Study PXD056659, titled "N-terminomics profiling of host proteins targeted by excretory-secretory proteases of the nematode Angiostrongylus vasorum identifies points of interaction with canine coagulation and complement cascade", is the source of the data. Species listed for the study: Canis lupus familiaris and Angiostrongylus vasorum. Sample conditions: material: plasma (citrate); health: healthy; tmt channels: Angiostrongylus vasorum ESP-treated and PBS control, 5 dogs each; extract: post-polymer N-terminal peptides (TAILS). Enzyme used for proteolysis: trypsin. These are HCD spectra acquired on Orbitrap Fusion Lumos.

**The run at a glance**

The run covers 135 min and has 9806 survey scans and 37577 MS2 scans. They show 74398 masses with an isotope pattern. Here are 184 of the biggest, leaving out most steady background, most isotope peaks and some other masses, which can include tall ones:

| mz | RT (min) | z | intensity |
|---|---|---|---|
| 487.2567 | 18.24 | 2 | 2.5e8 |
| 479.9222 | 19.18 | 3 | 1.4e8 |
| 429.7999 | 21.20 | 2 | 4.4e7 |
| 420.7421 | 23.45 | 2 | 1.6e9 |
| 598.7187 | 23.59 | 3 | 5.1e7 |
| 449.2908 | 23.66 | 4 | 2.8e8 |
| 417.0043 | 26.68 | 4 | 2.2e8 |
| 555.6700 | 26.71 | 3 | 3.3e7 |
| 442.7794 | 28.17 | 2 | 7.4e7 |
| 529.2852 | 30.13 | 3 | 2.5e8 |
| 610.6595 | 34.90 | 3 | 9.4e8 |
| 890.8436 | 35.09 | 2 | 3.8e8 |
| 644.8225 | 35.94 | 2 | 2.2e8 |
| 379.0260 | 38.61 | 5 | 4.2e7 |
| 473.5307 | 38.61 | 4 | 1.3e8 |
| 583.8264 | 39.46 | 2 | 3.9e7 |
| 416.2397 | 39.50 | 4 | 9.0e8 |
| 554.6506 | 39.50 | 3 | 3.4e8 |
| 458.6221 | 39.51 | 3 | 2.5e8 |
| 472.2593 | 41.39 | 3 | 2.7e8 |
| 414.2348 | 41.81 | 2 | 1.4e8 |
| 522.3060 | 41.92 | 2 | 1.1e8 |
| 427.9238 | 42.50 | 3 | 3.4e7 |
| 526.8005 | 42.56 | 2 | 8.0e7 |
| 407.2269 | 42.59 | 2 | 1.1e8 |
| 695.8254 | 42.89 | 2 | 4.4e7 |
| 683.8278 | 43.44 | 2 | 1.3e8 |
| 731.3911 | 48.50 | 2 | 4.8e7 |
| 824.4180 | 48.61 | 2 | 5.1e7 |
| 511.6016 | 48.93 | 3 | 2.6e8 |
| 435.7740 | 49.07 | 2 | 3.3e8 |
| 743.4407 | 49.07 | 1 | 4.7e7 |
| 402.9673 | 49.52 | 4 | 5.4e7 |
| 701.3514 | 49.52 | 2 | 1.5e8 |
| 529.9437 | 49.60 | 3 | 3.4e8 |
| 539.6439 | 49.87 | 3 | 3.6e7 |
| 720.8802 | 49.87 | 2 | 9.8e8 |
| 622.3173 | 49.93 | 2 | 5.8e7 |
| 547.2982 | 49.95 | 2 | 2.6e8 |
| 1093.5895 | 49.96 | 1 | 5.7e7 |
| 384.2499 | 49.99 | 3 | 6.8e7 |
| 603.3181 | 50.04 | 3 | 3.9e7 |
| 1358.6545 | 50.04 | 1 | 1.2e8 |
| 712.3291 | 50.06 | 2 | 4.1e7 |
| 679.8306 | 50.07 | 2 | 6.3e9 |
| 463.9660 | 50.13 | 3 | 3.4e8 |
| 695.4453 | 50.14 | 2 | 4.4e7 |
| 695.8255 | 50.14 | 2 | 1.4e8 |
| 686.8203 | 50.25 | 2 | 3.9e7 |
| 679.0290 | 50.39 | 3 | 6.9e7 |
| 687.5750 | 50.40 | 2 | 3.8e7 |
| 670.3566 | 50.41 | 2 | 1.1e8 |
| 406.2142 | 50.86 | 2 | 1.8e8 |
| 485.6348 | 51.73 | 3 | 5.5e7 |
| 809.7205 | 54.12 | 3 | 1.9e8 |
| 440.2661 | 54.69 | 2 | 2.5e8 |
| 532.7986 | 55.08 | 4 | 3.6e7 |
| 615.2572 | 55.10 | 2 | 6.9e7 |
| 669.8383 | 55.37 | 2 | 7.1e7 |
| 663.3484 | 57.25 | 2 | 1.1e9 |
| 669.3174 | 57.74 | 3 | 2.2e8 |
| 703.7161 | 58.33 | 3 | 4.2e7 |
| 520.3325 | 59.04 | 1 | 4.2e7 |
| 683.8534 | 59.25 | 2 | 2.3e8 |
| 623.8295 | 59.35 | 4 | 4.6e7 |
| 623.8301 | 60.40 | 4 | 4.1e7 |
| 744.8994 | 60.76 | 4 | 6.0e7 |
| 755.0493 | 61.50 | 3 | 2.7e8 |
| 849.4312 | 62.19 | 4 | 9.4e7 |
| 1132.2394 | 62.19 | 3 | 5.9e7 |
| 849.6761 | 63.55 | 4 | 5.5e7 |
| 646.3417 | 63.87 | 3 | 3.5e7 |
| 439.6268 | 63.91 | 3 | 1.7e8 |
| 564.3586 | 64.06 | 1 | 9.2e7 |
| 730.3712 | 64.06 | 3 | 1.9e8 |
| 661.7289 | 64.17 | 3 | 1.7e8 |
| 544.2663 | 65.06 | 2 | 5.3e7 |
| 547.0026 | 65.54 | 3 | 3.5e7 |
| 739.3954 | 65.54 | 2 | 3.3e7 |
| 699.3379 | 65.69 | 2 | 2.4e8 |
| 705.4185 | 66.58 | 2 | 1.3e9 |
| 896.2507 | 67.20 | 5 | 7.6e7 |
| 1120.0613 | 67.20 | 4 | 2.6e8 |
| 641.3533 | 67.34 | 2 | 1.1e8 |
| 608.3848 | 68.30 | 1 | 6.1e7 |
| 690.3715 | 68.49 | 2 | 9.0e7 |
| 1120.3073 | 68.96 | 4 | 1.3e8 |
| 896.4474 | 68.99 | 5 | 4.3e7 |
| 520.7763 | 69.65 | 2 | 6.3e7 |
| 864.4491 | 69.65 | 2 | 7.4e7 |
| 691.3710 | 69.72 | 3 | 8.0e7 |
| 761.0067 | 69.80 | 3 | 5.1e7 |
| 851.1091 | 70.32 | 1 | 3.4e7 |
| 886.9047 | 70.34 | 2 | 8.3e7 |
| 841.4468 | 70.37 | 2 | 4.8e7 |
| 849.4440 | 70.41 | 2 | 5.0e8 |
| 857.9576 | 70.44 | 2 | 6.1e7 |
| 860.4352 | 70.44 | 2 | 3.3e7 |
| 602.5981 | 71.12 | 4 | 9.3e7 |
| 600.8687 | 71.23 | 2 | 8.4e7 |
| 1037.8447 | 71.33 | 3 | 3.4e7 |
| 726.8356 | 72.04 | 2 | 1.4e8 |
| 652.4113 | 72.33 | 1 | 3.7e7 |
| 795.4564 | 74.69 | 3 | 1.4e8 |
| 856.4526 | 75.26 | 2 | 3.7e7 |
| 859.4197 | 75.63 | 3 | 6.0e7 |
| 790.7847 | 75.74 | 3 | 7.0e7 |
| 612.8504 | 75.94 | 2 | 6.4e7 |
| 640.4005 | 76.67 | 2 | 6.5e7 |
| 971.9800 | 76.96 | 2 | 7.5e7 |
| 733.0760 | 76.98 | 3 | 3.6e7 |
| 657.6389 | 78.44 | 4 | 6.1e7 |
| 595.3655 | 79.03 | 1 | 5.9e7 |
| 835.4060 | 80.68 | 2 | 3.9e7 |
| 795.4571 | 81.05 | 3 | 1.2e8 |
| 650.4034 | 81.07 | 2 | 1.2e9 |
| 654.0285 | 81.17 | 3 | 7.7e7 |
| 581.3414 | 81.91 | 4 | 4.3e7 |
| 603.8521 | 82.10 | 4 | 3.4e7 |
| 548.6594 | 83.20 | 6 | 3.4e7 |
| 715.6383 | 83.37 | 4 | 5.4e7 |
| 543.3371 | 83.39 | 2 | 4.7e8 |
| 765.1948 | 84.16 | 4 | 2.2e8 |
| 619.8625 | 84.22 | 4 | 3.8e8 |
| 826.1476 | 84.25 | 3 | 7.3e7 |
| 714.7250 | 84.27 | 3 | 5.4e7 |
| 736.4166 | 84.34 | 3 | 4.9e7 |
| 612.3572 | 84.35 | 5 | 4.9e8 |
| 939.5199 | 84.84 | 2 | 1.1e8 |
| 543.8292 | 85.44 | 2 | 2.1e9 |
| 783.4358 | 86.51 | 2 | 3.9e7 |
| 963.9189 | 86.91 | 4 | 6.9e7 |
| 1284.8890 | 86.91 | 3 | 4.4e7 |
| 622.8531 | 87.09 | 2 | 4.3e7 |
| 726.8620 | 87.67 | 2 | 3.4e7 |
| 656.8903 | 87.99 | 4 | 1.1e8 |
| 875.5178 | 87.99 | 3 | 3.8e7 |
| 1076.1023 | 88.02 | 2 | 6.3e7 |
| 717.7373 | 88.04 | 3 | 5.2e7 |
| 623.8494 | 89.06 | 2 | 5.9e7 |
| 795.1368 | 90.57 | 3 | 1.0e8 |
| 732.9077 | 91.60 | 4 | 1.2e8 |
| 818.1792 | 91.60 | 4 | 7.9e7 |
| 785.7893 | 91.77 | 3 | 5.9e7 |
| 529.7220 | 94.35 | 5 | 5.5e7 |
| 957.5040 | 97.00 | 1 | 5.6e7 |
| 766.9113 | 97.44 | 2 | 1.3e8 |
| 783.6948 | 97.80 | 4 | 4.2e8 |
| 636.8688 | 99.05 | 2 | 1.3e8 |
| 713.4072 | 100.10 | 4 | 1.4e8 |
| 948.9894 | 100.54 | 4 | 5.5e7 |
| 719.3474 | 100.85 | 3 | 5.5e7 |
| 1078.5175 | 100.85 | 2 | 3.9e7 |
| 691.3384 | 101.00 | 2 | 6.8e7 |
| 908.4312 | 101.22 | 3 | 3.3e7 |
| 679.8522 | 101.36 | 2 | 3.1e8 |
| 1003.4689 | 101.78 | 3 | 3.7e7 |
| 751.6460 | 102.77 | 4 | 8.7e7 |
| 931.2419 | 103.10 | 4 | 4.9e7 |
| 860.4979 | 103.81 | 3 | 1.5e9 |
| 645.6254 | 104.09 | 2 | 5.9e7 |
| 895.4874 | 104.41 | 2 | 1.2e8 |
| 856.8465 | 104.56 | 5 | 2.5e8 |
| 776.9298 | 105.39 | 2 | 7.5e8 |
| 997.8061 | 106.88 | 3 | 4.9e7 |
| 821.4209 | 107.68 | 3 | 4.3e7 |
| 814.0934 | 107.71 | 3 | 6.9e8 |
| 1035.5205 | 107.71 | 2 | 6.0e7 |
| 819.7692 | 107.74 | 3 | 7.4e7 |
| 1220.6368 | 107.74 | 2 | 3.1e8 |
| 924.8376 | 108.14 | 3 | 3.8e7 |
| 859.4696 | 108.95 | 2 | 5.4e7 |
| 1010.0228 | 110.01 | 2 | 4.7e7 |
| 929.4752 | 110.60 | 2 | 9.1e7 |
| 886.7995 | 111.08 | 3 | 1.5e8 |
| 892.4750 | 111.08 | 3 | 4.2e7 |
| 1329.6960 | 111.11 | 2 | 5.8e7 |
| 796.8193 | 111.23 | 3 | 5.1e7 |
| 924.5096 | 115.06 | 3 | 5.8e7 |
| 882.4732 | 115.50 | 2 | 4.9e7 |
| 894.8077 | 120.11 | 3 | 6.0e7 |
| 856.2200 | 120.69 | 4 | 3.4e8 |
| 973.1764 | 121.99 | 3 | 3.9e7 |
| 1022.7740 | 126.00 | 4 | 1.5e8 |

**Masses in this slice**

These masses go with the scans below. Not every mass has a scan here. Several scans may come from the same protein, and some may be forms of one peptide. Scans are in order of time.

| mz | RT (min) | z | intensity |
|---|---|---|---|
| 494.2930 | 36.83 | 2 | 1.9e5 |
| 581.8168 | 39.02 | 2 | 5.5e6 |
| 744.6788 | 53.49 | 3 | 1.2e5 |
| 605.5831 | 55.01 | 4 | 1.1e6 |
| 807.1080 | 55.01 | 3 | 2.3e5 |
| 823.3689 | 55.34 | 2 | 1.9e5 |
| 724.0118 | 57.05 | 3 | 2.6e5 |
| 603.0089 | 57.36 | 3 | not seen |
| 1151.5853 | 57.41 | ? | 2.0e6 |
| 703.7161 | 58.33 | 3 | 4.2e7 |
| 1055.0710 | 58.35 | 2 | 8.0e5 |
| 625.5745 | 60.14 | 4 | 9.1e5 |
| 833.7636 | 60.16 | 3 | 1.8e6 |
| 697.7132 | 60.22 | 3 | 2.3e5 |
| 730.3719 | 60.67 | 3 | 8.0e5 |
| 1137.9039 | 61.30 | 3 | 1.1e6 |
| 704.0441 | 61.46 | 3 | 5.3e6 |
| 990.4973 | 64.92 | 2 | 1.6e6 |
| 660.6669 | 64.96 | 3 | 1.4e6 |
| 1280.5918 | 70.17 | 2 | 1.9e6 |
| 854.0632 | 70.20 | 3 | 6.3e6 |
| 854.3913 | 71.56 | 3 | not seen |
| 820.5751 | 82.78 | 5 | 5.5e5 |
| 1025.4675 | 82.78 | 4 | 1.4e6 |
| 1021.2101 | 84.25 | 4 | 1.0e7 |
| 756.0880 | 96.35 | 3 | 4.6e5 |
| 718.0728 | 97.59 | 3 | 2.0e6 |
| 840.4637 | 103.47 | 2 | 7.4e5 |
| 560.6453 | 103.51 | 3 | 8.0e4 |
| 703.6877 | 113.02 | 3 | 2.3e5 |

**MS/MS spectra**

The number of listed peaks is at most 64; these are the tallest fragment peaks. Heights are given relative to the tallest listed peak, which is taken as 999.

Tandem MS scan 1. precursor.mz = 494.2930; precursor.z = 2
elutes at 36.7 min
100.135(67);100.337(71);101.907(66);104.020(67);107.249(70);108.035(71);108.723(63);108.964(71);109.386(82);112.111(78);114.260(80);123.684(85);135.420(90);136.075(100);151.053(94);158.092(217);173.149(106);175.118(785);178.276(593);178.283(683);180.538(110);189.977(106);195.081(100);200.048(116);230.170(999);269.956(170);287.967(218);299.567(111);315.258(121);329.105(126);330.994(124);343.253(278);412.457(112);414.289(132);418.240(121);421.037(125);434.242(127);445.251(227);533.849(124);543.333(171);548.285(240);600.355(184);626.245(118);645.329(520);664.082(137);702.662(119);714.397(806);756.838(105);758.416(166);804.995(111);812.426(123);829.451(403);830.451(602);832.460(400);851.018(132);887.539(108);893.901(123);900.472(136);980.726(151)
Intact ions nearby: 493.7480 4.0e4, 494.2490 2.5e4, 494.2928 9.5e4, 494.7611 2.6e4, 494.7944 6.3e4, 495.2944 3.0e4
Putative peptide: [+229.1629]-IAEGGGVR (prob. 0.98)
Annotated peaks:
y1	175.118
y5	445.251
y7	645.329
b1	343.253
b2	414.289
b3	543.333
b4	600.355
b6	714.397
y1-17	158.092
a1	315.258
intact tag	230.170

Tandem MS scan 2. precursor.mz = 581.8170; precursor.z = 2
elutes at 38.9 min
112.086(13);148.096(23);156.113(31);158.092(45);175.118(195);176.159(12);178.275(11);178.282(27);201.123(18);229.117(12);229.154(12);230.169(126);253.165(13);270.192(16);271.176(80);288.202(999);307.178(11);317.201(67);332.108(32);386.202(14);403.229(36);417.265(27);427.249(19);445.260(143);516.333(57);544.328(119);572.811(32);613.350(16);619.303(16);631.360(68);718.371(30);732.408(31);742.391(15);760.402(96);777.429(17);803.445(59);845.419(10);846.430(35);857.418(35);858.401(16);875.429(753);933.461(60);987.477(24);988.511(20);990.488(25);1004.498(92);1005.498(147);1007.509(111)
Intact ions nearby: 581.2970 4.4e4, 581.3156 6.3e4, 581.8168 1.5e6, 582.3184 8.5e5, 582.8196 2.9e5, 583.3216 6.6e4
Putative peptide: [+229.1629]-SQVSEDLR (prob. 0.99)
Annotated peaks:
y1	175.118
y2	288.202
y3	403.229
y5	619.303
y6	718.371
y7	846.430
b1	317.201
b2	445.260
b3	544.328
b4	631.360
b5	760.402
b6	875.429
b7	988.511
y1-17	158.092
y2-18	270.192
y2-17	271.176
y3-17	386.202
b2-18	427.249
b4-18	613.350
b5-18	742.391
b6-18	857.418
b6-17	858.401
a2	417.265
a3	516.333
a5	732.408
precursor-18^2	572.811
DL-28 internal	201.123
DL internal	229.117
SED internal	332.108
R-17 immonium	112.086
intact tag	230.169

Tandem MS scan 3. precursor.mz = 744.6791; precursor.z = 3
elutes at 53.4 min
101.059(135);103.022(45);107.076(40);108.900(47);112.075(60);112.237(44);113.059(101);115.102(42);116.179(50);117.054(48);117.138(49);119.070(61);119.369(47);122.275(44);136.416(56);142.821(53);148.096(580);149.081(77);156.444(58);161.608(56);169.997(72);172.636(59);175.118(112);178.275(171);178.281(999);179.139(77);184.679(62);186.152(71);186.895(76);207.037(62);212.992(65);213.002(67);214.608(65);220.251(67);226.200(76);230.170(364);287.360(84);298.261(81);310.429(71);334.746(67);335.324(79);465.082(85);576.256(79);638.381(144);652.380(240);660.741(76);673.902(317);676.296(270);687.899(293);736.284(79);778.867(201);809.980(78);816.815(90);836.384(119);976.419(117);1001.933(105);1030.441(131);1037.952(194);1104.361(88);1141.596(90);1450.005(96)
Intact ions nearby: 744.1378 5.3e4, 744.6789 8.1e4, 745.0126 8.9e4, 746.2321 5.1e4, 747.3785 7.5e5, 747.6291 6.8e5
Putative peptide: [+229.1629]-SDEDWNYK[+229.1629]C[+57.0215]PSGC[+57.0215]R (prob. 0.85)
Annotated peaks:
y1	175.118
y5	576.256
y6	736.284
y10^2	778.867
y11^2	836.384
b4	676.296
b6	976.419
intact tag	230.170

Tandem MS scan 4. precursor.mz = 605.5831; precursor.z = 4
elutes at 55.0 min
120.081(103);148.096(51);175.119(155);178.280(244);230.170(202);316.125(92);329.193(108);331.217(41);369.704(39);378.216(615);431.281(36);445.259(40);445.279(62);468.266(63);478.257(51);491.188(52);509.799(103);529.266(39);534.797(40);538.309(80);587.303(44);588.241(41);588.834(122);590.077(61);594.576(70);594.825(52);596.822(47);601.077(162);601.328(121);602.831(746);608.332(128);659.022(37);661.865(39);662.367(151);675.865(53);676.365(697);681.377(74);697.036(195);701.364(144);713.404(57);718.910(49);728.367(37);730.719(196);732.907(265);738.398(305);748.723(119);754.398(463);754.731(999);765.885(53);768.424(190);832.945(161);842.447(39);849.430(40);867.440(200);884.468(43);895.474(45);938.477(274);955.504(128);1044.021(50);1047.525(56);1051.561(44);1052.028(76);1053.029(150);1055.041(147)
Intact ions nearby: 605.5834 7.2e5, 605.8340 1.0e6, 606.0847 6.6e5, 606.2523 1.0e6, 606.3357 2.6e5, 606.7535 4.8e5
Putative peptide: [+229.1629]-TNSK[+229.1629]EGEFIAEGGGVRGPR (prob. 0.99)
Annotated peaks:
y1	175.119
y3	329.193
y8^2	378.216
y9	884.468
y10	955.504
y10^2	478.257
y11^2	534.797
y12^2	608.332
y14^2	701.364
y15^2	765.885
y17^3	659.022
y18^3	697.036
b1	331.217
b2	445.259
b4^2	445.279
b5^2	509.799
b6^2	538.309
b7^2	602.831
b8^2	676.365
b9^2	732.907
b10^2	768.424
b11^2	832.945
y4-17	468.266
y7-17	681.377
y8-17	738.398
y8-17^2	369.704
y9-17	867.440
y10-17	938.477
y11-17	1051.561
precursor-18^4	601.077
precursor-17^4	601.328
F immonium	120.081
intact tag	230.170

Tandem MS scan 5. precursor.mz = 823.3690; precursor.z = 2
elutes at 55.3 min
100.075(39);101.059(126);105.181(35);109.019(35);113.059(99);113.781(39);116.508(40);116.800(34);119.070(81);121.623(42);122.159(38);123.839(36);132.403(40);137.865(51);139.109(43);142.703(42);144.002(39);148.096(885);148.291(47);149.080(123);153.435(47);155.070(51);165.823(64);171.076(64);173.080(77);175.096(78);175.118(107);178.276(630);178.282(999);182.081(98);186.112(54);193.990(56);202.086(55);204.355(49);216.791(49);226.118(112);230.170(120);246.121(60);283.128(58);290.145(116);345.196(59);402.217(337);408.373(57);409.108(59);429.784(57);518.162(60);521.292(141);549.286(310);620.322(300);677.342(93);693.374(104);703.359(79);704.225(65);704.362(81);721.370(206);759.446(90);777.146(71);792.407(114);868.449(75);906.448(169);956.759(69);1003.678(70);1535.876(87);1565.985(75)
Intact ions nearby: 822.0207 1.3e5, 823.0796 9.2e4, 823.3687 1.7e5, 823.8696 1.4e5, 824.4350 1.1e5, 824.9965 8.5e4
Putative peptide: [+229.1629]-GDFATANNNDNTY (prob. 0.99)
Annotated peaks:
y1	182.081
y2	283.128
b2	402.217
b3	549.286
b4	620.322
b5	721.370
b6	792.407
b7	906.448
b5-18	703.359
a3	521.292
a5	693.374
intact tag	230.170

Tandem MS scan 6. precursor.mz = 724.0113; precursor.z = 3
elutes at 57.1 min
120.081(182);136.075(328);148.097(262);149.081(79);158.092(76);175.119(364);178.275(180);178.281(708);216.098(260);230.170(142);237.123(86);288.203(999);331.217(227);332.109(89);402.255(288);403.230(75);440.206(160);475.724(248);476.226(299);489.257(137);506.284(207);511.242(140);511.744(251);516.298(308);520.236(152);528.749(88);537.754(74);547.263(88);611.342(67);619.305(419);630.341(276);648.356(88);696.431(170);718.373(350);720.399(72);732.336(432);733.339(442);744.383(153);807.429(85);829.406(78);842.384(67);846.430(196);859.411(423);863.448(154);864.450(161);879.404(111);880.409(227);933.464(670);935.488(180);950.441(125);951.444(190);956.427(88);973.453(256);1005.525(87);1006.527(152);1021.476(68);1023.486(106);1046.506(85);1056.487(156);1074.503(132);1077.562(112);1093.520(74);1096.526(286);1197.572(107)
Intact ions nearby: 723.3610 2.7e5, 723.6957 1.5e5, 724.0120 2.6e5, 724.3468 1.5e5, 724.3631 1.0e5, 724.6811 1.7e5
Against scan 2, this peptide measures about 1007.39 Da heavier. Shared peaks include scan 2's y1, y2, y3, y5, y6 and y7.
Putative peptide: [+229.1629]-TANNNDNTYSQVSEDLR (prob. 0.99)
Annotated peaks:
y1	175.119
y2	288.203
y3	403.230
y5	619.305
y6	718.373
y7	846.430
y8	933.464
y9	1096.526
y10	1197.572
b1	331.217
b2	402.255
b3	516.298
b4	630.341
b5	744.383
b6	859.411
b7	973.453
b8	1074.503
y1-17	158.092
y7-17	829.406
b6-17	842.384
b7-17	956.427
b8-18	1056.487
a8	1046.506
NT internal	216.098
SED internal	332.109
Y immonium	136.075
intact tag	230.170

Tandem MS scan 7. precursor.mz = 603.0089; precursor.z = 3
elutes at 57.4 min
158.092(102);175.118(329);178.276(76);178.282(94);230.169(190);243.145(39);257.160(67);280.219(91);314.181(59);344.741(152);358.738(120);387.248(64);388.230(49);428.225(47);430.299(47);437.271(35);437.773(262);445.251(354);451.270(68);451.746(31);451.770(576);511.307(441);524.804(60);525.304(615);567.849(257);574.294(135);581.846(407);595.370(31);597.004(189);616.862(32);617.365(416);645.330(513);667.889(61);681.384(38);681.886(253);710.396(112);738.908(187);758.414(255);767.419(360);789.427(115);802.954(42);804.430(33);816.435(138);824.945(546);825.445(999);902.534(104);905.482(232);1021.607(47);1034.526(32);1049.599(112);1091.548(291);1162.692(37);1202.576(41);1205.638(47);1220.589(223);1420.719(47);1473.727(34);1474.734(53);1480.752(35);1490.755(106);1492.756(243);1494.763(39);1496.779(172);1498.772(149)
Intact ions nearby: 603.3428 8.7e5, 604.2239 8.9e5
Compared with scan 1, this peptide measures about 819.43 Da heavier. Shared peaks include that scan's y1, y5 and y7. Moved by the same mass: scan 1's b1 to 1162.692 (b6 here).
Putative peptide: [+229.1629]-K[+229.1629]EGEFIAEGGGVR (prob. 0.99)
Annotated peaks:
y1	175.118
y4	388.230
y5	445.251
y6	574.294
y7	645.330
y8	758.414
y9	905.482
y10	1034.526
y11	1091.548
y12	1220.589
b2^2	358.738
b3^2	387.248
b4	902.534
b4^2	451.770
b5	1049.599
b5^2	525.304
b6	1162.692
b6^2	581.846
b7^2	617.365
b8^2	681.886
b9^2	710.396
b10^2	738.908
b11^2	767.419
y1-17	158.092
y2-17	257.160
y3-17	314.181
y5-17	428.225
y12-18	1202.576
a5	1021.607
precursor-18^3	597.004
intact tag	230.169

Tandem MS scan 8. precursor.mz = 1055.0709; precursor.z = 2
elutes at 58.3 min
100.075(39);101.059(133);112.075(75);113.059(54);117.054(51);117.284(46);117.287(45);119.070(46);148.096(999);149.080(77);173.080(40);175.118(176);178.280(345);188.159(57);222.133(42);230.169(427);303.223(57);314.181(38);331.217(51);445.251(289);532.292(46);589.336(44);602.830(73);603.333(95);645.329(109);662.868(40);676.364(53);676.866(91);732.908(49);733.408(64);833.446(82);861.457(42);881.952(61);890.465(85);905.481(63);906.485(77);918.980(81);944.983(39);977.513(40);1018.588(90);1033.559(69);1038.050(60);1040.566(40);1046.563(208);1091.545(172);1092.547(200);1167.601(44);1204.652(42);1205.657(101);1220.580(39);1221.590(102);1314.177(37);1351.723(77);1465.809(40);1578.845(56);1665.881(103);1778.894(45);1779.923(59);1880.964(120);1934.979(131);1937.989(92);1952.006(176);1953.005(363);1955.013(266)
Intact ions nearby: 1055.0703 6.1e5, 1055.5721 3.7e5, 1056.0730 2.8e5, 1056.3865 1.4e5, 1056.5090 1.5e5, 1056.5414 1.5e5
Against scan 7, this peptide measures about 302.12 Da heavier. Shared peaks include scan 7's y1, y5, y7, y9, y11 and y12. Shifted by that mass, divided by the ion's charge: scan 7's b4 to 1204.652 (b7 here), b5 to 1351.723 (b8 here), b5^2 to 676.364 (b8^2 here), b6^2 to 732.908 (b9^2 here), b9^2 to 861.457 (b12^2 here).
Putative peptide: [+229.1629]-TNSK[+229.1629]EGEFIAEGGGVR (prob. 0.99)
Annotated peaks:
y1	175.118
y5	445.251
y7	645.329
y9	905.481
y11	1091.545
y12	1220.580
b1	331.217
b3	532.292
b5	1018.588
b7	1204.652
b8	1351.723
b8^2	676.364
b9^2	732.908
b12^2	861.457
y3-17	314.181
a1	303.223
precursor-17^2	1046.563
intact tag	230.169
b9^2+i	733.408
y11+i	1092.547

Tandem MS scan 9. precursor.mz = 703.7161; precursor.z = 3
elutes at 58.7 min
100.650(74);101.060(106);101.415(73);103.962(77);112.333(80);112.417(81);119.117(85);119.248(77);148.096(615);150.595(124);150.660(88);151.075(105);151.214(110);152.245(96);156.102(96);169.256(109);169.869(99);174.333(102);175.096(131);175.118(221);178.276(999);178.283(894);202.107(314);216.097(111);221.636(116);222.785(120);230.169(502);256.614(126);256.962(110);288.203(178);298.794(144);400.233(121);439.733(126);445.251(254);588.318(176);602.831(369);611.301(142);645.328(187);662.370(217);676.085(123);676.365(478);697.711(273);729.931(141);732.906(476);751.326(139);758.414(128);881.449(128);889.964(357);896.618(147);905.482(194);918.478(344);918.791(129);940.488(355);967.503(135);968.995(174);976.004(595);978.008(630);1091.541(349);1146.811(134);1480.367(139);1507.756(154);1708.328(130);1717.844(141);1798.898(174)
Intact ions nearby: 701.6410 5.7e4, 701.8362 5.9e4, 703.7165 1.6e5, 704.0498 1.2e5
The same neutral mass as scan 8, at another charge and at about the same time. Shared peaks include that scan's b8^2, b9^2, y1, y5, y7, y9 and y11.
Putative peptide: [+229.1629]-TNSK[+229.1629]EGEFIAEGGGVR (prob. 0.99)
Annotated peaks:
y1	175.118
y5	445.251
y7	645.328
y8	758.414
y9	905.482
y11	1091.541
b7^2	602.831
b8^2	676.365
b9^2	732.906
b13^2	889.964
b14^2	918.478
b13-17^2	881.449
precursor-18^3	697.711
intact tag	230.169

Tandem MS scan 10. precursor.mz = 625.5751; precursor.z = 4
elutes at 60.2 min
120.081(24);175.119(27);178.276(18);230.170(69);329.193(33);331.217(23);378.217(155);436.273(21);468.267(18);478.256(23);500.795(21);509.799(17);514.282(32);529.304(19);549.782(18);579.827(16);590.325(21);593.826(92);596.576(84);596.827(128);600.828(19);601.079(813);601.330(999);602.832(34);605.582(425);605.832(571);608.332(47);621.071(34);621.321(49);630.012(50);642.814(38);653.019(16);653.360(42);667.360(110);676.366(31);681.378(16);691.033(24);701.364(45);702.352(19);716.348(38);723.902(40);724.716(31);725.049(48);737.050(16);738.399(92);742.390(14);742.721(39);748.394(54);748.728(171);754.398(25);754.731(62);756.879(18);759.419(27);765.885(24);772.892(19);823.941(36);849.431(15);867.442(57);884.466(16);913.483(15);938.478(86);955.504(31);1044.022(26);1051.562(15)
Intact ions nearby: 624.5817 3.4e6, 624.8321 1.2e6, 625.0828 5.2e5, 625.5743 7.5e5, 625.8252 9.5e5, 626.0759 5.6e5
Compared with scan 4, the neutral mass is about 79.97 Da heavier. Recurring here: that scan's y3, y8^2, y9, y10, y10^2, y12^2, y14^2 and y15^2. Shifted by that mass, divided by the ion's charge: that scan's b5^2 to 549.782, b7^2 to 642.814, b8^2 to 716.348, b9^2 to 772.892.
Putative peptide: [+229.1629]-TNS[+79.9663]K[+229.1629]EGEFIAEGGGVRGPR (prob. 0.85); or [+229.1629]-T[+79.9663]NSK[+229.1629]EGEFIAEGGGVRGPR (prob. 0.10)
Too few site-determining ions to place the modification firmly.
Annotated peaks, taking the likeliest candidate:
y1	175.119
y3	329.193
y8^2	378.217
y9	884.466
y10	955.504
y10^2	478.256
y12^2	608.332
y14^2	701.364
y15^2	765.885
y16^3	630.012
b1	331.217
b5^2	549.782
b7^2	642.814
b8^2	716.348
b9^2	772.892
y4-17	468.267
y7-17	681.378
y8-17	738.399
y9-17	867.442
y10-17	938.478
y11-17	1051.562
y15-18^2	756.879
b3-98	514.282
b4-98^2	436.273
b5-98^2	500.795
b6-98^2	529.304
b7-98^2	593.826
b8-98^2	667.360
b9-98^2	723.902
b10-98^2	759.419
b11-98^2	823.941
precursor-98^4	601.079
precursor-18^4	621.071
precursor-17^4	621.321
F immonium	120.081
intact tag	230.170
precursor-98^4+i	601.330

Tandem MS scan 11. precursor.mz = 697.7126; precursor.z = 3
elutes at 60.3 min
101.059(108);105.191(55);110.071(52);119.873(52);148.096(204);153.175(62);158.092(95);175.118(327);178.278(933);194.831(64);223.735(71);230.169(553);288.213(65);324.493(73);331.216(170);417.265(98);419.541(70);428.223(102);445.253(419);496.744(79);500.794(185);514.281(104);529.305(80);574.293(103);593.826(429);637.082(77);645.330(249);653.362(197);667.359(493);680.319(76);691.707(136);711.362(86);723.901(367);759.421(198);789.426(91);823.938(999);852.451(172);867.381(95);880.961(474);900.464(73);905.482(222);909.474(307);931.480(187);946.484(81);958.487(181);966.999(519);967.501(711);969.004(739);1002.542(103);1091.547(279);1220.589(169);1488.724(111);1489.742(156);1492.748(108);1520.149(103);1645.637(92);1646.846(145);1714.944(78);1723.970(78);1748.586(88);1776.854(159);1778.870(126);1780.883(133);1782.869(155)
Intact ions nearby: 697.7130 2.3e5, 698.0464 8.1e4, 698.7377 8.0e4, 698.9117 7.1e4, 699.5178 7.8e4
Relative to scan 9, this peptide measures about 18.01 Da lighter. Shared peaks include that scan's y1, y7, y9 and y11. Moved by the same mass, divided by the ion's charge: that scan's b7^2 to 593.826, b8^2 to 667.359, b9^2 to 723.901, b13^2 to 880.961, b14^2 to 909.474.
Putative peptide: [+229.1629]-TNS[-18.0106]K[+229.1629]EGEFIAEGGGVR (prob. 0.90)
Annotated peaks:
y1	175.118
y6	574.293
y7	645.330
y9	905.482
y11	1091.547
y12	1220.589
y13^2	789.426
b1	331.216
b3	514.281
b5^2	500.794
b6^2	529.305
b7^2	593.826
b8^2	667.359
b9^2	723.901
b10^2	759.421
b11^2	823.938
b12^2	852.451
b13^2	880.961
b14^2	909.474
y1-17	158.092
y5-17	428.223
b14-18^2	900.464
a2	417.265
precursor-18^3	691.707
intact tag	230.169

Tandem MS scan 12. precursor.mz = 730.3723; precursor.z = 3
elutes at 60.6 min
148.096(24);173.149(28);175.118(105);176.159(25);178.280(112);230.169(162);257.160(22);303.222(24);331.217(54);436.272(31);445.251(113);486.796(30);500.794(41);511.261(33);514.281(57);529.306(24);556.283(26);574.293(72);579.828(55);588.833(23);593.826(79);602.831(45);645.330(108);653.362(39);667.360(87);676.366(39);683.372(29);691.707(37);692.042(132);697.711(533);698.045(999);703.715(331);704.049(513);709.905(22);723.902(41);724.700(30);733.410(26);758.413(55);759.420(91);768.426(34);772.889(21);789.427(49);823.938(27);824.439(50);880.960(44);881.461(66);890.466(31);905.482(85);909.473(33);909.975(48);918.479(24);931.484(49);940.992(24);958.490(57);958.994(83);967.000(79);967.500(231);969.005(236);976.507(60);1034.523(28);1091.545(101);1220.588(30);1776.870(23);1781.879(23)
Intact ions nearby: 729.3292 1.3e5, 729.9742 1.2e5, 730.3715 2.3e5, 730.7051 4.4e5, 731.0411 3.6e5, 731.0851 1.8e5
Relative to scan 8, this peptide measures about 79.97 Da heavier. Recurring here: scan 8's b1, y1, y5, y7, y9, y11 and y12. Shifted by that mass, divided by the ion's charge: scan 8's b9^2 to 772.889.
Putative peptide: [+229.1629]-TNS[+79.9663]K[+229.1629]EGEFIAEGGGVR (prob. 0.98)
Annotated peaks:
y1	175.118
y5	445.251
y6	574.293
y7	645.330
y8	758.413
y9	905.482
y10	1034.523
y11	1091.545
y12	1220.588
y13^2	789.427
b1	331.217
b9^2	772.889
y2-17	257.160
y6-18	556.283
b3-98	514.281
b4-98^2	436.272
b5-98^2	500.794
b6-98^2	529.306
b7-98^2	593.826
b8-98^2	667.360
b9-98^2	723.902
b10-98^2	759.420
b11-98^2	823.938
b13-98^2	880.960
b14-98^2	909.473
a1	303.222
precursor-98^3	697.711
precursor-17^3	724.700
intact tag	230.169
precursor-98^3+i	698.045
b11-98^2+i	824.439
b13-98^2+i	881.461
b14-98^2+i	909.975

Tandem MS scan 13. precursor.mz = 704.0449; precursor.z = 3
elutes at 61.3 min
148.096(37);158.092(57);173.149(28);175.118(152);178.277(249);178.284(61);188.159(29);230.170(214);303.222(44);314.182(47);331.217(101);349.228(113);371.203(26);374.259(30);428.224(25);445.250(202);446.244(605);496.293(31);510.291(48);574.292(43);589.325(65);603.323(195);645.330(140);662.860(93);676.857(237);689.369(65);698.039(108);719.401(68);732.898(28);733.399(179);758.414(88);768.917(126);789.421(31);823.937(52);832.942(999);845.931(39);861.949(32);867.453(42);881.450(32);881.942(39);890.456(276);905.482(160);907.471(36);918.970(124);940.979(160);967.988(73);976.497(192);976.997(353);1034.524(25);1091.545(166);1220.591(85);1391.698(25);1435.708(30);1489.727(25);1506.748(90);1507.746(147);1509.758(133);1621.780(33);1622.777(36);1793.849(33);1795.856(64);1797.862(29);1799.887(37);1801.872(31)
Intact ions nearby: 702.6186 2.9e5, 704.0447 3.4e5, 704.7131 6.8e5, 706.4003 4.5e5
Against scan 8, this peptide measures about 0.99 Da heavier. Recurring here: that scan's b1, y1, y5, y7, y9, y11 and y12. Shifted by that mass, divided by the ion's charge: scan 8's b8^2 to 676.857, b9^2 to 733.399, b12^2 to 861.949.
Putative peptide: [+229.1629]-TN[+0.9840]SK[+229.1629]EGEFIAEGGGVR (prob. 0.99)
Annotated peaks:
y1	175.118
y5	445.250
y6	574.292
y7	645.330
y8	758.414
y9	905.482
y10	1034.524
y11	1091.545
y12	1220.591
y13^2	789.421
y14^2	832.942
b1	331.217
b2	446.244
b5^2	510.291
b7^2	603.323
b8^2	676.857
b9^2	733.399
b10^2	768.917
b12^2	861.949
b13^2	890.456
b14^2	918.970
y1-17	158.092
y3-17	314.182
y4-17	371.203
y5-17	428.224
y14-18^2	823.937
b13-18^2	881.450
b13-17^2	881.942
a1	303.222
precursor-18^3	698.039
N[+0.9840]SK[+229.1629]E internal	689.369
intact tag	230.170

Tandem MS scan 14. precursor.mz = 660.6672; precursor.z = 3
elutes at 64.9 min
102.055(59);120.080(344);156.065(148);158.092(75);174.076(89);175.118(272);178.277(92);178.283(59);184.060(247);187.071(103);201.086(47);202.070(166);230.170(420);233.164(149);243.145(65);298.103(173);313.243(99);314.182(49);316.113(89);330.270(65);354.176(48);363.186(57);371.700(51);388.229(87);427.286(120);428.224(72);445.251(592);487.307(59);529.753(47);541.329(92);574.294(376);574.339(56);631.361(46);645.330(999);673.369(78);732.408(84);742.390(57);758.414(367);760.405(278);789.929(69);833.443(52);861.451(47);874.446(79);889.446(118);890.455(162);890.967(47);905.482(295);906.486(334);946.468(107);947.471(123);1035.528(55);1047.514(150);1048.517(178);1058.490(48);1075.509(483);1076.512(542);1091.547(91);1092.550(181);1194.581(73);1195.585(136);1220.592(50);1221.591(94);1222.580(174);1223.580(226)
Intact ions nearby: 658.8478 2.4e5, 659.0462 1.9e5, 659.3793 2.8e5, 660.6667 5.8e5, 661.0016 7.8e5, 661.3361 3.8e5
Compared with scan 9, this peptide measures about 129.15 Da lighter. Recurring here: that scan's y1, y5, y7, y8, y9 and y11.
Putative peptide: [+229.1629]-TNSK[+100.0160]EGEFIAEGGGVR (prob. 0.90)
Annotated peaks:
y1	175.118
y4	388.229
y5	445.251
y6	574.294
y7	645.330
y8	758.414
y9	905.482
y11	1091.547
y12	1220.592
b4	760.405
b5	889.446
b6	946.468
b7	1075.509
b8	1222.580
y1-17	158.092
y3-17	314.182
y5-17	428.224
b4-18	742.390
b4-18^2	371.700
b7-17	1058.490
a4	732.408
a5	861.451
a7	1047.514
a8	1194.581
EG internal	187.071
AE internal	201.086
EGE-18 internal	298.103
EGE internal	316.113
E immonium	102.055
F immonium	120.080
intact tag	230.170
y9+i	906.486
b6+i	947.471
a7+i	1048.517
b7+i	1076.512
b8+i	1223.580

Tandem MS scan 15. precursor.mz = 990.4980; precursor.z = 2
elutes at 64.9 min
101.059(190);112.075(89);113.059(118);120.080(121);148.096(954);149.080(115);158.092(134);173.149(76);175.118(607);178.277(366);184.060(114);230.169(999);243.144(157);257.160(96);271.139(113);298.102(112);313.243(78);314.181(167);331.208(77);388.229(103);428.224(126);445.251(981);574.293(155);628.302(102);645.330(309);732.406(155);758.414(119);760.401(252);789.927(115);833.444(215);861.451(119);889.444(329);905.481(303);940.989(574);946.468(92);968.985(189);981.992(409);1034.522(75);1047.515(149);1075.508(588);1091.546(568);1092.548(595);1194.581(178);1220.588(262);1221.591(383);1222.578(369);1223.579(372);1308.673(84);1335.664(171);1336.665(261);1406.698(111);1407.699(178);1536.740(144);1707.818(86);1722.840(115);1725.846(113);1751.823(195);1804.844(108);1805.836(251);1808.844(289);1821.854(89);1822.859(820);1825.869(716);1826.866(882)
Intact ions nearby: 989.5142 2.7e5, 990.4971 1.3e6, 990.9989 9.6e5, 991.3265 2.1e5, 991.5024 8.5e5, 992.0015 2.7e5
Same neutral mass as scan 14, at another charge and at about the same time. Recurring here: scan 14's y4, y5, y6, y7, y8, y9, y11 and y12.
Putative peptide: [+229.1629]-TNSK[+100.0160]EGEFIAEGGGVR (prob. 0.90)
Annotated peaks:
y1	175.118
y3	331.208
y4	388.229
y5	445.251
y6	574.293
y7	645.330
y8	758.414
y9	905.481
y10	1034.522
y11	1091.546
y12	1220.588
b4	760.401
b5	889.444
b6	946.468
b7	1075.508
b8	1222.578
b9	1335.664
b10	1406.698
y1-17	158.092
y2-17	257.160
y3-17	314.181
y5-17	428.224
y7-17	628.302
a4	732.406
a5	861.451
a7	1047.515
a8	1194.581
GGGV internal	271.139
F immonium	120.080
intact tag	230.169
y11+i	1092.548
y12+i	1221.591
b8+i	1223.579
b9+i	1336.665
b10+i	1407.699

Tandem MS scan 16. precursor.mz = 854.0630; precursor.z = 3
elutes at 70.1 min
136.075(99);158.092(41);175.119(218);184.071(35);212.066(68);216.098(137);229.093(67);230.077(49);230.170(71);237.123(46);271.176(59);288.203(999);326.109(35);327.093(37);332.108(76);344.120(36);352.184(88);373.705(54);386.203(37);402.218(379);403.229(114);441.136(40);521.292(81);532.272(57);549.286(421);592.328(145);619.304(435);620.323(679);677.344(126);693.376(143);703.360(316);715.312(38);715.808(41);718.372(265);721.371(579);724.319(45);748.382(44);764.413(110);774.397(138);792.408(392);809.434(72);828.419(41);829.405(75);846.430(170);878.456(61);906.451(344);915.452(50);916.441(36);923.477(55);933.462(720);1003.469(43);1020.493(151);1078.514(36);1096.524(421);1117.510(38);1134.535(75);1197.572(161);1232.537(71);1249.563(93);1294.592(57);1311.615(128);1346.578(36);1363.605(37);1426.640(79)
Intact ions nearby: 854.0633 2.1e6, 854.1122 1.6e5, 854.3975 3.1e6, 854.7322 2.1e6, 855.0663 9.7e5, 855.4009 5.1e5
Against scan 6, this peptide measures about 390.16 Da heavier. Recurring here: scan 6's y2, y3, y5, y6, y7, y8, y9 and y10. Shifted by that mass: scan 6's b1 to 721.371 (b5 here), b2 to 792.408 (b6 here), b3 to 906.451 (b7 here), b4 to 1020.493 (b8 here), b5 to 1134.535 (b9 here).
Putative peptide: [+229.1629]-GDFATANNNDNTYSQVSEDLR (prob. 0.99)
Annotated peaks:
y1	175.119
y2	288.203
y3	403.229
y4	532.272
y5	619.304
y6	718.372
y7	846.430
y8	933.462
y9	1096.524
y10	1197.572
y11	1311.615
y12	1426.640
b2	402.218
b3	549.286
b4	620.323
b5	721.371
b6	792.408
b7	906.451
b8	1020.493
b9	1134.535
b10	1249.563
b11	1363.605
y1-17	158.092
y2-17	271.176
y3-17	386.203
y7-18	828.419
y7-17	829.405
y8-18	915.452
y8-17	916.441
y9-18	1078.514
y11-17	1294.592
b5-18	703.360
b6-18	774.397
b8-17	1003.469
b9-17	1117.510
b10-17	1232.537
b11-17	1346.578
a3	521.292
a4	592.328
a5	693.376
a6	764.413
a7	878.456
NT internal	216.098
NN internal	229.093
ND internal	230.077
SED internal	332.108
NND internal	344.120
Y immonium	136.075
intact tag	230.170

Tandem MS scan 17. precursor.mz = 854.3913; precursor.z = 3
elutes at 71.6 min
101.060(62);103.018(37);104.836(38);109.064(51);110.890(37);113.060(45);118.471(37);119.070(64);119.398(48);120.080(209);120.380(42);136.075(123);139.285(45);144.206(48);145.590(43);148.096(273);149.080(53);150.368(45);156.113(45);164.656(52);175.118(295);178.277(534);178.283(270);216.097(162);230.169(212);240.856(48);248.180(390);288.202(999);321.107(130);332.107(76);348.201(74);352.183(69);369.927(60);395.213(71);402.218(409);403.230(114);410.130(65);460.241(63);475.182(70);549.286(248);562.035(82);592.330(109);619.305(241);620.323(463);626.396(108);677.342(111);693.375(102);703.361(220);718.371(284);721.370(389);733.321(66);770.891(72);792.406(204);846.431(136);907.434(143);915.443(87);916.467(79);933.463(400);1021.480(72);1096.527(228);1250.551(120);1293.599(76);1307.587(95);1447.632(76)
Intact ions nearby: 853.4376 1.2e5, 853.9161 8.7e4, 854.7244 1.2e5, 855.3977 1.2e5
Compared with scan 16, this peptide measures about 0.98 Da heavier. The peaks in common include scan 16's y1, y2, y3, y5, y6, y7, y8 and y9. Shifted by that mass: that scan's b7 to 907.434, b8 to 1021.480, b10 to 1250.551.
Putative peptide: [+229.1629]-GDFATAN[+0.9840]NNDNTYSQVSEDLR (prob. 0.95)
Annotated peaks:
y1	175.118
y2	288.202
y3	403.230
y5	619.305
y6	718.371
y7	846.431
y8	933.463
y9	1096.527
b2	402.218
b3	549.286
b4	620.323
b5	721.370
b6	792.406
b7	907.434
b8	1021.480
b10	1250.551
y8-18	915.443
y11-18	1293.599
b5-18	703.361
b12-18	1447.632
a4	592.330
a5	693.375
NT internal	216.097
SED internal	332.107
F immonium	120.080
Y immonium	136.075
intact tag	230.169

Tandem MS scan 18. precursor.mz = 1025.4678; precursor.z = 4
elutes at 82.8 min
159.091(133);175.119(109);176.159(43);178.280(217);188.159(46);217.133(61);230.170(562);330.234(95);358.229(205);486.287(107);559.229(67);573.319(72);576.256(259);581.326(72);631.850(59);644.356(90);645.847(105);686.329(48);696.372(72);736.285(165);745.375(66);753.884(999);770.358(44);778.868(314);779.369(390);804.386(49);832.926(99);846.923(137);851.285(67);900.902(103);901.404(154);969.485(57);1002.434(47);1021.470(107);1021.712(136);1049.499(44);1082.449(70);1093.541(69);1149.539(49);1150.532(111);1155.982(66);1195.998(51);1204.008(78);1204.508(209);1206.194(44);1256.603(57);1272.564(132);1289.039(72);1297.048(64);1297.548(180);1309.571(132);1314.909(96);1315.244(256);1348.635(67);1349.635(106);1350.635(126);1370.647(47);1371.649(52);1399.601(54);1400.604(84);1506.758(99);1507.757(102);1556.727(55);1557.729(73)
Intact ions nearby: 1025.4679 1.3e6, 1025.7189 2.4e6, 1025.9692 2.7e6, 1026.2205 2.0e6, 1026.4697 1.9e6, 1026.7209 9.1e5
Compared with scan 3, the neutral mass is about 1866.83 Da heavier. Shared peaks include scan 3's y1, y5, y6 and y10^2.
Putative peptide: [+229.1629]-QQSAC[+57.0215]K[+229.1629]ETDWPFC[+57.0215]SDEDWNYK[+229.1629]C[+57.0215]PSGC[+57.0215]R (prob. 0.99)
Annotated peaks:
y1	175.119
y5	576.256
y6	736.285
y7	1093.541
y8	1256.603
y9	1370.647
y10	1556.727
y10^2	778.868
y12^2	900.902
y17^2	1204.008
y18^2	1297.048
b1	358.229
b2	486.287
b3	573.319
b4	644.356
b5	804.386
b6^2	581.326
b7^2	645.847
b8^2	696.372
b9	1506.758
b9^2	753.884
b10^2	846.923
y5-17	559.229
y10-17^2	770.358
b9-17^2	745.375
a1	330.234
W immonium	159.091
intact tag	230.170
y10^2+i	779.369
y12^2+i	901.404
y17^2+i	1204.508
y18^2+i	1297.548
y9+i	1371.649
b9+i	1507.757
y10+i	1557.729

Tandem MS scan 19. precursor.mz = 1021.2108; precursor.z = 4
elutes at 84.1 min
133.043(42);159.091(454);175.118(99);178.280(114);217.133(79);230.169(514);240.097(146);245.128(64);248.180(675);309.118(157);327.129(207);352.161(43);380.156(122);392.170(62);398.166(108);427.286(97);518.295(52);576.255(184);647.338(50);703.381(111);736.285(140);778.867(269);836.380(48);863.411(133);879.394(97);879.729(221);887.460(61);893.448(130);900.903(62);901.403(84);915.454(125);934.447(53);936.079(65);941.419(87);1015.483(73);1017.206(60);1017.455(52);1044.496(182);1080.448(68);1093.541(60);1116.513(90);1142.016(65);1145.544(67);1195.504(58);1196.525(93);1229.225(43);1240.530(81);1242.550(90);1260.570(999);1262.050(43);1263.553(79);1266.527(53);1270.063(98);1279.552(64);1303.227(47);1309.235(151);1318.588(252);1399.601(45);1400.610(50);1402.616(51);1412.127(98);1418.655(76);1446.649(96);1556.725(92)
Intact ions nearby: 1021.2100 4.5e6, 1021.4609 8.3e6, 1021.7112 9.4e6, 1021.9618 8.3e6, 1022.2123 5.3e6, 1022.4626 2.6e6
Putative peptide: [+229.1629]-Q[-17.0265]QSAC[+57.0215]K[+229.1629]ETDWPFC[+57.0215]SDEDWNYK[+229.1629]C[+57.0215]PSGC[+57.0215]R (prob. 0.15); or [+229.1629]-QQ[-17.0265]SAC[+57.0215]K[+229.1629]ETDWPFC[+57.0215]SDEDWNYK[+229.1629]C[+57.0215]PSGC[+57.0215]R (prob. 0.15)
Too few site-determining ions to place the modification firmly.
Annotated peaks, taking the likeliest candidate:
y1	175.118
y3	392.170
y5	576.255
y6	736.285
y7	1093.541
y10	1556.725
y10^2	778.867
y11^2	836.380
y12^2	900.903
b17^2	1263.553
b26^3	1303.227
y17-17^2	1195.504
C(cam) immonium	133.043
W immonium	159.091
intact tag	230.169
y12^2+i	901.403

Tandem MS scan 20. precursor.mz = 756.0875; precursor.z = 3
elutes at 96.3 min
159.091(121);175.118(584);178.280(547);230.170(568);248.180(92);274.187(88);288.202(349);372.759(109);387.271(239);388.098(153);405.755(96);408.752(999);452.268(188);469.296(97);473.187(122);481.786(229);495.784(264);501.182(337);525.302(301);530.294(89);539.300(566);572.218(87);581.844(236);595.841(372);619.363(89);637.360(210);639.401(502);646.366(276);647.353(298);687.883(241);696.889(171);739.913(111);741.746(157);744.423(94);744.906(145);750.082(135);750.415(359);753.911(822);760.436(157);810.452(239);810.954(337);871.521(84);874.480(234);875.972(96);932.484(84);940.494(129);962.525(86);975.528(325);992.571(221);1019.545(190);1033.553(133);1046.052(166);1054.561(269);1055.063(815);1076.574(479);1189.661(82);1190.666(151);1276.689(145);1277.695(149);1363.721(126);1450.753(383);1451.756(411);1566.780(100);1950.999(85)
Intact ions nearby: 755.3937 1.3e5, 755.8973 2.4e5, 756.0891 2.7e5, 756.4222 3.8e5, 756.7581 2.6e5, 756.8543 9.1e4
Putative peptide: [+229.1629]-NK[+229.1629]DSSSLTTNIMELVR (prob. 0.99)
Annotated peaks:
y1	175.118
y2	274.187
y3	387.271
y5	647.353
y6	760.436
y7	874.480
y8	975.528
y9	1076.574
y10	1189.661
y11	1276.689
y12	1363.721
y13	1450.753
b3^2	408.752
b4^2	452.268
b5^2	495.784
b6^2	539.300
b7	1190.666
b7^2	595.841
b8^2	646.366
b9^2	696.889
b10^2	753.911
b11^2	810.452
b12^2	875.972
b13^2	940.494
b6-18^2	530.294
b8-18^2	637.360
b9-18^2	687.883
b10-18^2	744.906
precursor-18^3	750.082
precursor-17^3	750.415
intact tag	230.170
b11^2+i	810.954
y11+i	1277.695
y13+i	1451.756

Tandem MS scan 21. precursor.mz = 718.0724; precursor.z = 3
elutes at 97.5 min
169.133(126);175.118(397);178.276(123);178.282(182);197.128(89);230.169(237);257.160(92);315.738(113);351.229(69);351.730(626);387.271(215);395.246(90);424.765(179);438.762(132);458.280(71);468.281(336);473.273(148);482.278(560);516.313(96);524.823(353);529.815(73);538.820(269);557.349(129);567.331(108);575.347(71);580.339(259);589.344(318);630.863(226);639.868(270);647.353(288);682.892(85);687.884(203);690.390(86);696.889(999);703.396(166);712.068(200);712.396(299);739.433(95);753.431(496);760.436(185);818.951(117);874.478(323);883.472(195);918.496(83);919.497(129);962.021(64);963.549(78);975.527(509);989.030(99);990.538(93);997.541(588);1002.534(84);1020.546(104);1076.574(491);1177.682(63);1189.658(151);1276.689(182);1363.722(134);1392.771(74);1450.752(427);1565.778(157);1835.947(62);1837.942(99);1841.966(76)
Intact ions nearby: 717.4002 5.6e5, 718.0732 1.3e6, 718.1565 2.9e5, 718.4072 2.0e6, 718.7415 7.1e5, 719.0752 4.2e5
Relative to scan 20, this peptide measures about 114.05 Da lighter. Shared peaks include scan 20's y6, y7, y8, y9, y10, y11, y12 and y13. Shifted by that mass, divided by the ion's charge: that scan's b3^2 to 351.730 (b2^2 here), b4^2 to 395.246 (b3^2 here), b5^2 to 438.762 (b4^2 here), b6^2 to 482.278 (b5^2 here), b7^2 to 538.820 (b6^2 here).
Putative peptide: [+229.1629]-K[+229.1629]DSSSLTTNIMELVR (prob. 0.99)
Annotated peaks:
y1	175.118
y3	387.271
y4	516.313
y5	647.353
y6	760.436
y7	874.478
y8	975.527
y9	1076.574
y10	1189.658
y11	1276.689
y12	1363.722
y13	1450.752
y14	1565.778
b2^2	351.730
b3^2	395.246
b4^2	438.762
b5	963.549
b5^2	482.278
b6^2	538.820
b7	1177.682
b7^2	589.344
b8^2	639.868
b9	1392.771
b9^2	696.889
b10^2	753.431
b11^2	818.951
b12^2	883.472
y2-17	257.160
b5-18^2	473.273
b6-18^2	529.815
b7-18^2	580.339
b8-18^2	630.863
b9-18^2	687.884
precursor-18^3	712.068
precursor-17^3	712.396
intact tag	230.169

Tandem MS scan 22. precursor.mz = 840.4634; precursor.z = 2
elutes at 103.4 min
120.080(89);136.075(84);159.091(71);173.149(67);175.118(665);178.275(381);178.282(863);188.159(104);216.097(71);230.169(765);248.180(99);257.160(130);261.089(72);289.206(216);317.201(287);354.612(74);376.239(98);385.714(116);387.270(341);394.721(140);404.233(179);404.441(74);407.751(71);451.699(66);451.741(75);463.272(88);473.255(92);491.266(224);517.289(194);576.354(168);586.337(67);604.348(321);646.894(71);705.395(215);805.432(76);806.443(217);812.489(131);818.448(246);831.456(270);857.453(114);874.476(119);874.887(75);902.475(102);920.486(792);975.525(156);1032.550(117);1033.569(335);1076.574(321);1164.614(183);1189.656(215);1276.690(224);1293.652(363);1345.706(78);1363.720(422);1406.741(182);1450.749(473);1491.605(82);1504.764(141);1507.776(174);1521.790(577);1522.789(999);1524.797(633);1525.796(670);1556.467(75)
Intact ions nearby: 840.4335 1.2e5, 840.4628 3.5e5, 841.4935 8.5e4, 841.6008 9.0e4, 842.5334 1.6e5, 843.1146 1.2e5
Compared with scan 21, this peptide measures about 472.28 Da lighter. Recurring here: that scan's y1, y3, y7, y8, y9, y10, y11 and y12. Shifted by that mass: that scan's b5 to 491.266 (b3 here), b7 to 705.395 (b5 here), b9 to 920.486 (b7 here).
Putative peptide: [+229.1629]-SSSLTTNIMELVR (prob. 0.99)
Annotated peaks:
y1	175.118
y3	387.270
y7	874.476
y8	975.525
y9	1076.574
y10	1189.656
y11	1276.690
y12	1363.720
b1	317.201
b2	404.233
b3	491.266
b4	604.348
b5	705.395
b6	806.443
b7	920.486
b8	1033.569
b9	1164.614
b10	1293.652
b11	1406.741
y2-17	257.160
y7-17	857.453
y12-18	1345.706
b3-18	473.255
b4-18	586.337
b7-18	902.475
a1	289.206
a2	376.239
a3	463.272
a4	576.354
precursor-18^2	831.456
TN internal	216.097
ME internal	261.089
intact tag	230.169

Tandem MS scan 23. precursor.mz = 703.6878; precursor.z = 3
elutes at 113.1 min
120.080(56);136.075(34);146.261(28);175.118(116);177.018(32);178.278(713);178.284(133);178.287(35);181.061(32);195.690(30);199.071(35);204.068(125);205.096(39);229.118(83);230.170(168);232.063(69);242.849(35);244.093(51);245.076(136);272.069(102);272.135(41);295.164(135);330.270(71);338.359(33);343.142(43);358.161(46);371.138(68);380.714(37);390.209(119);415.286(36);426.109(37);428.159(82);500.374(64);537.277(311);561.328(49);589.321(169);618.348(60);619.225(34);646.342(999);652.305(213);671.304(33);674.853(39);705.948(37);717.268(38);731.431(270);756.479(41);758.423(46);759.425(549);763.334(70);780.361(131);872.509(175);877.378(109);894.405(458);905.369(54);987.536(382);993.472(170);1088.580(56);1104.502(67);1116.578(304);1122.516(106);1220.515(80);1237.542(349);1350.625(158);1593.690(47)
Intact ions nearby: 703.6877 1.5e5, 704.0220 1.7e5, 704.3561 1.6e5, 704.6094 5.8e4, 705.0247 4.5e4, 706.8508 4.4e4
Putative peptide: [+229.1629]-MK[+100.0160]GLIDEVNQDFTNR (prob. 0.90)
Annotated peaks:
y1	175.118
y3	390.209
y4	537.277
y5	652.305
y6	780.361
y7	894.405
y8	993.472
y9	1122.516
y10	1237.542
y11	1350.625
b2	589.321
b2^2	295.164
b3	646.342
b4	759.425
b5	872.509
b6	987.536
b7	1116.578
y2-17	272.135
y6-17	763.334
y7-17	877.378
y9-18	1104.502
y10-17	1220.515
a2	561.328
a3	618.348
a4	731.431
a7	1088.580
ID internal	229.118
QD internal	244.093
DE internal	245.076
IDE internal	358.161
F immonium	120.080
intact tag	230.170

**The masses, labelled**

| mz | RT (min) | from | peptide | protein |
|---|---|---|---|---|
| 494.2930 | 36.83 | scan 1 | [+229.1629]-IAEGGGVR | FGA |
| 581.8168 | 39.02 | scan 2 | [+229.1629]-SQVSEDLR | FGA |
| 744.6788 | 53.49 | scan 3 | [+229.1629]-SDEDWNYK[+229.1629]C[+57.0215]PSGC[+57.0215]R | FGA |
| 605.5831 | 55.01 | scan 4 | [+229.1629]-TNSK[+229.1629]EGEFIAEGGGVRGPR | FGA |
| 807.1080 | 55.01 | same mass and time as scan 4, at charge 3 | [+229.1629]-TNSK[+229.1629]EGEFIAEGGGVRGPR | FGA |
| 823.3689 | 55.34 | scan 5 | [+229.1629]-GDFATANNNDNTY | FGA |
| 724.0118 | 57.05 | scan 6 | [+229.1629]-TANNNDNTYSQVSEDLR | FGA |
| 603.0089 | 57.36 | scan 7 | [+229.1629]-K[+229.1629]EGEFIAEGGGVR | FGA |
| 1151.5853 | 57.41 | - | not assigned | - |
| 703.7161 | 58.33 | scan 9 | [+229.1629]-TNSK[+229.1629]EGEFIAEGGGVR | FGA |
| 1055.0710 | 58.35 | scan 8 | [+229.1629]-TNSK[+229.1629]EGEFIAEGGGVR | FGA |
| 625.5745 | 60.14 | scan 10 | [+229.1629]-TNS[+79.9663]K[+229.1629]EGEFIAEGGGVRGPR (site uncertain) | FGA |
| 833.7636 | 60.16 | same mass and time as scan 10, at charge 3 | [+229.1629]-TNS[+79.9663]K[+229.1629]EGEFIAEGGGVRGPR (site uncertain) | FGA |
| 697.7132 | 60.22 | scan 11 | [+229.1629]-TNS[-18.0106]K[+229.1629]EGEFIAEGGGVR | FGA |
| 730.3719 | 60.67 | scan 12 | [+229.1629]-TNS[+79.9663]K[+229.1629]EGEFIAEGGGVR | FGA |
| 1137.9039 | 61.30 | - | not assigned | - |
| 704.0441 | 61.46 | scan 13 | [+229.1629]-TN[+0.9840]SK[+229.1629]EGEFIAEGGGVR | FGA |
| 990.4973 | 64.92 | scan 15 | [+229.1629]-TNSK[+100.0160]EGEFIAEGGGVR | FGA |
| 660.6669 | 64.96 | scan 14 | [+229.1629]-TNSK[+100.0160]EGEFIAEGGGVR | FGA |
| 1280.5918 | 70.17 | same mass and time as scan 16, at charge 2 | [+229.1629]-GDFATANNNDNTYSQVSEDLR | FGA |
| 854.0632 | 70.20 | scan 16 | [+229.1629]-GDFATANNNDNTYSQVSEDLR | FGA |
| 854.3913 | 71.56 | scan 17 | [+229.1629]-GDFATAN[+0.9840]NNDNTYSQVSEDLR | FGA |
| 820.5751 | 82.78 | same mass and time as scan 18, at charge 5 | [+229.1629]-QQSAC[+57.0215]K[+229.1629]ETDWPFC[+57.0215]SDEDWNYK[+229.1629]C[+57.0215]PSGC[+57.0215]R | FGA |
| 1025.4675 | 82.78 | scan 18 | [+229.1629]-QQSAC[+57.0215]K[+229.1629]ETDWPFC[+57.0215]SDEDWNYK[+229.1629]C[+57.0215]PSGC[+57.0215]R | FGA |
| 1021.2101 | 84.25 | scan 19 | [+229.1629]-Q[-17.0265]QSAC[+57.0215]K[+229.1629]ETDWPFC[+57.0215]SDEDWNYK[+229.1629]C[+57.0215]PSGC[+57.0215]R (only a guess) | FGA, if the peptide is right |
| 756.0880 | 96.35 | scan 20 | [+229.1629]-NK[+229.1629]DSSSLTTNIMELVR | FGA |
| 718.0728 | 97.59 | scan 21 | [+229.1629]-K[+229.1629]DSSSLTTNIMELVR | FGA |
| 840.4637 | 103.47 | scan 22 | [+229.1629]-SSSLTTNIMELVR | FGA |
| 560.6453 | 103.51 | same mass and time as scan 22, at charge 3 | [+229.1629]-SSSLTTNIMELVR | FGA |
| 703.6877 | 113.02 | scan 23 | [+229.1629]-MK[+100.0160]GLIDEVNQDFTNR | FGA |

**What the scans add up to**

- Scans 1, 2, 3, 4, 5, 6, 7, 8, 9, 10, 11, 12, 13, 14, 15, 16, 17, 18, 20, 21, 22 and 23: 14 peptides of Fibrinogen alpha chain (FGA, A0A8I3NBI4, Canis lupus). These scans cover residues 20-38, 43-84 and 99-135 of its 907 residues. Scan 19 may belong here too.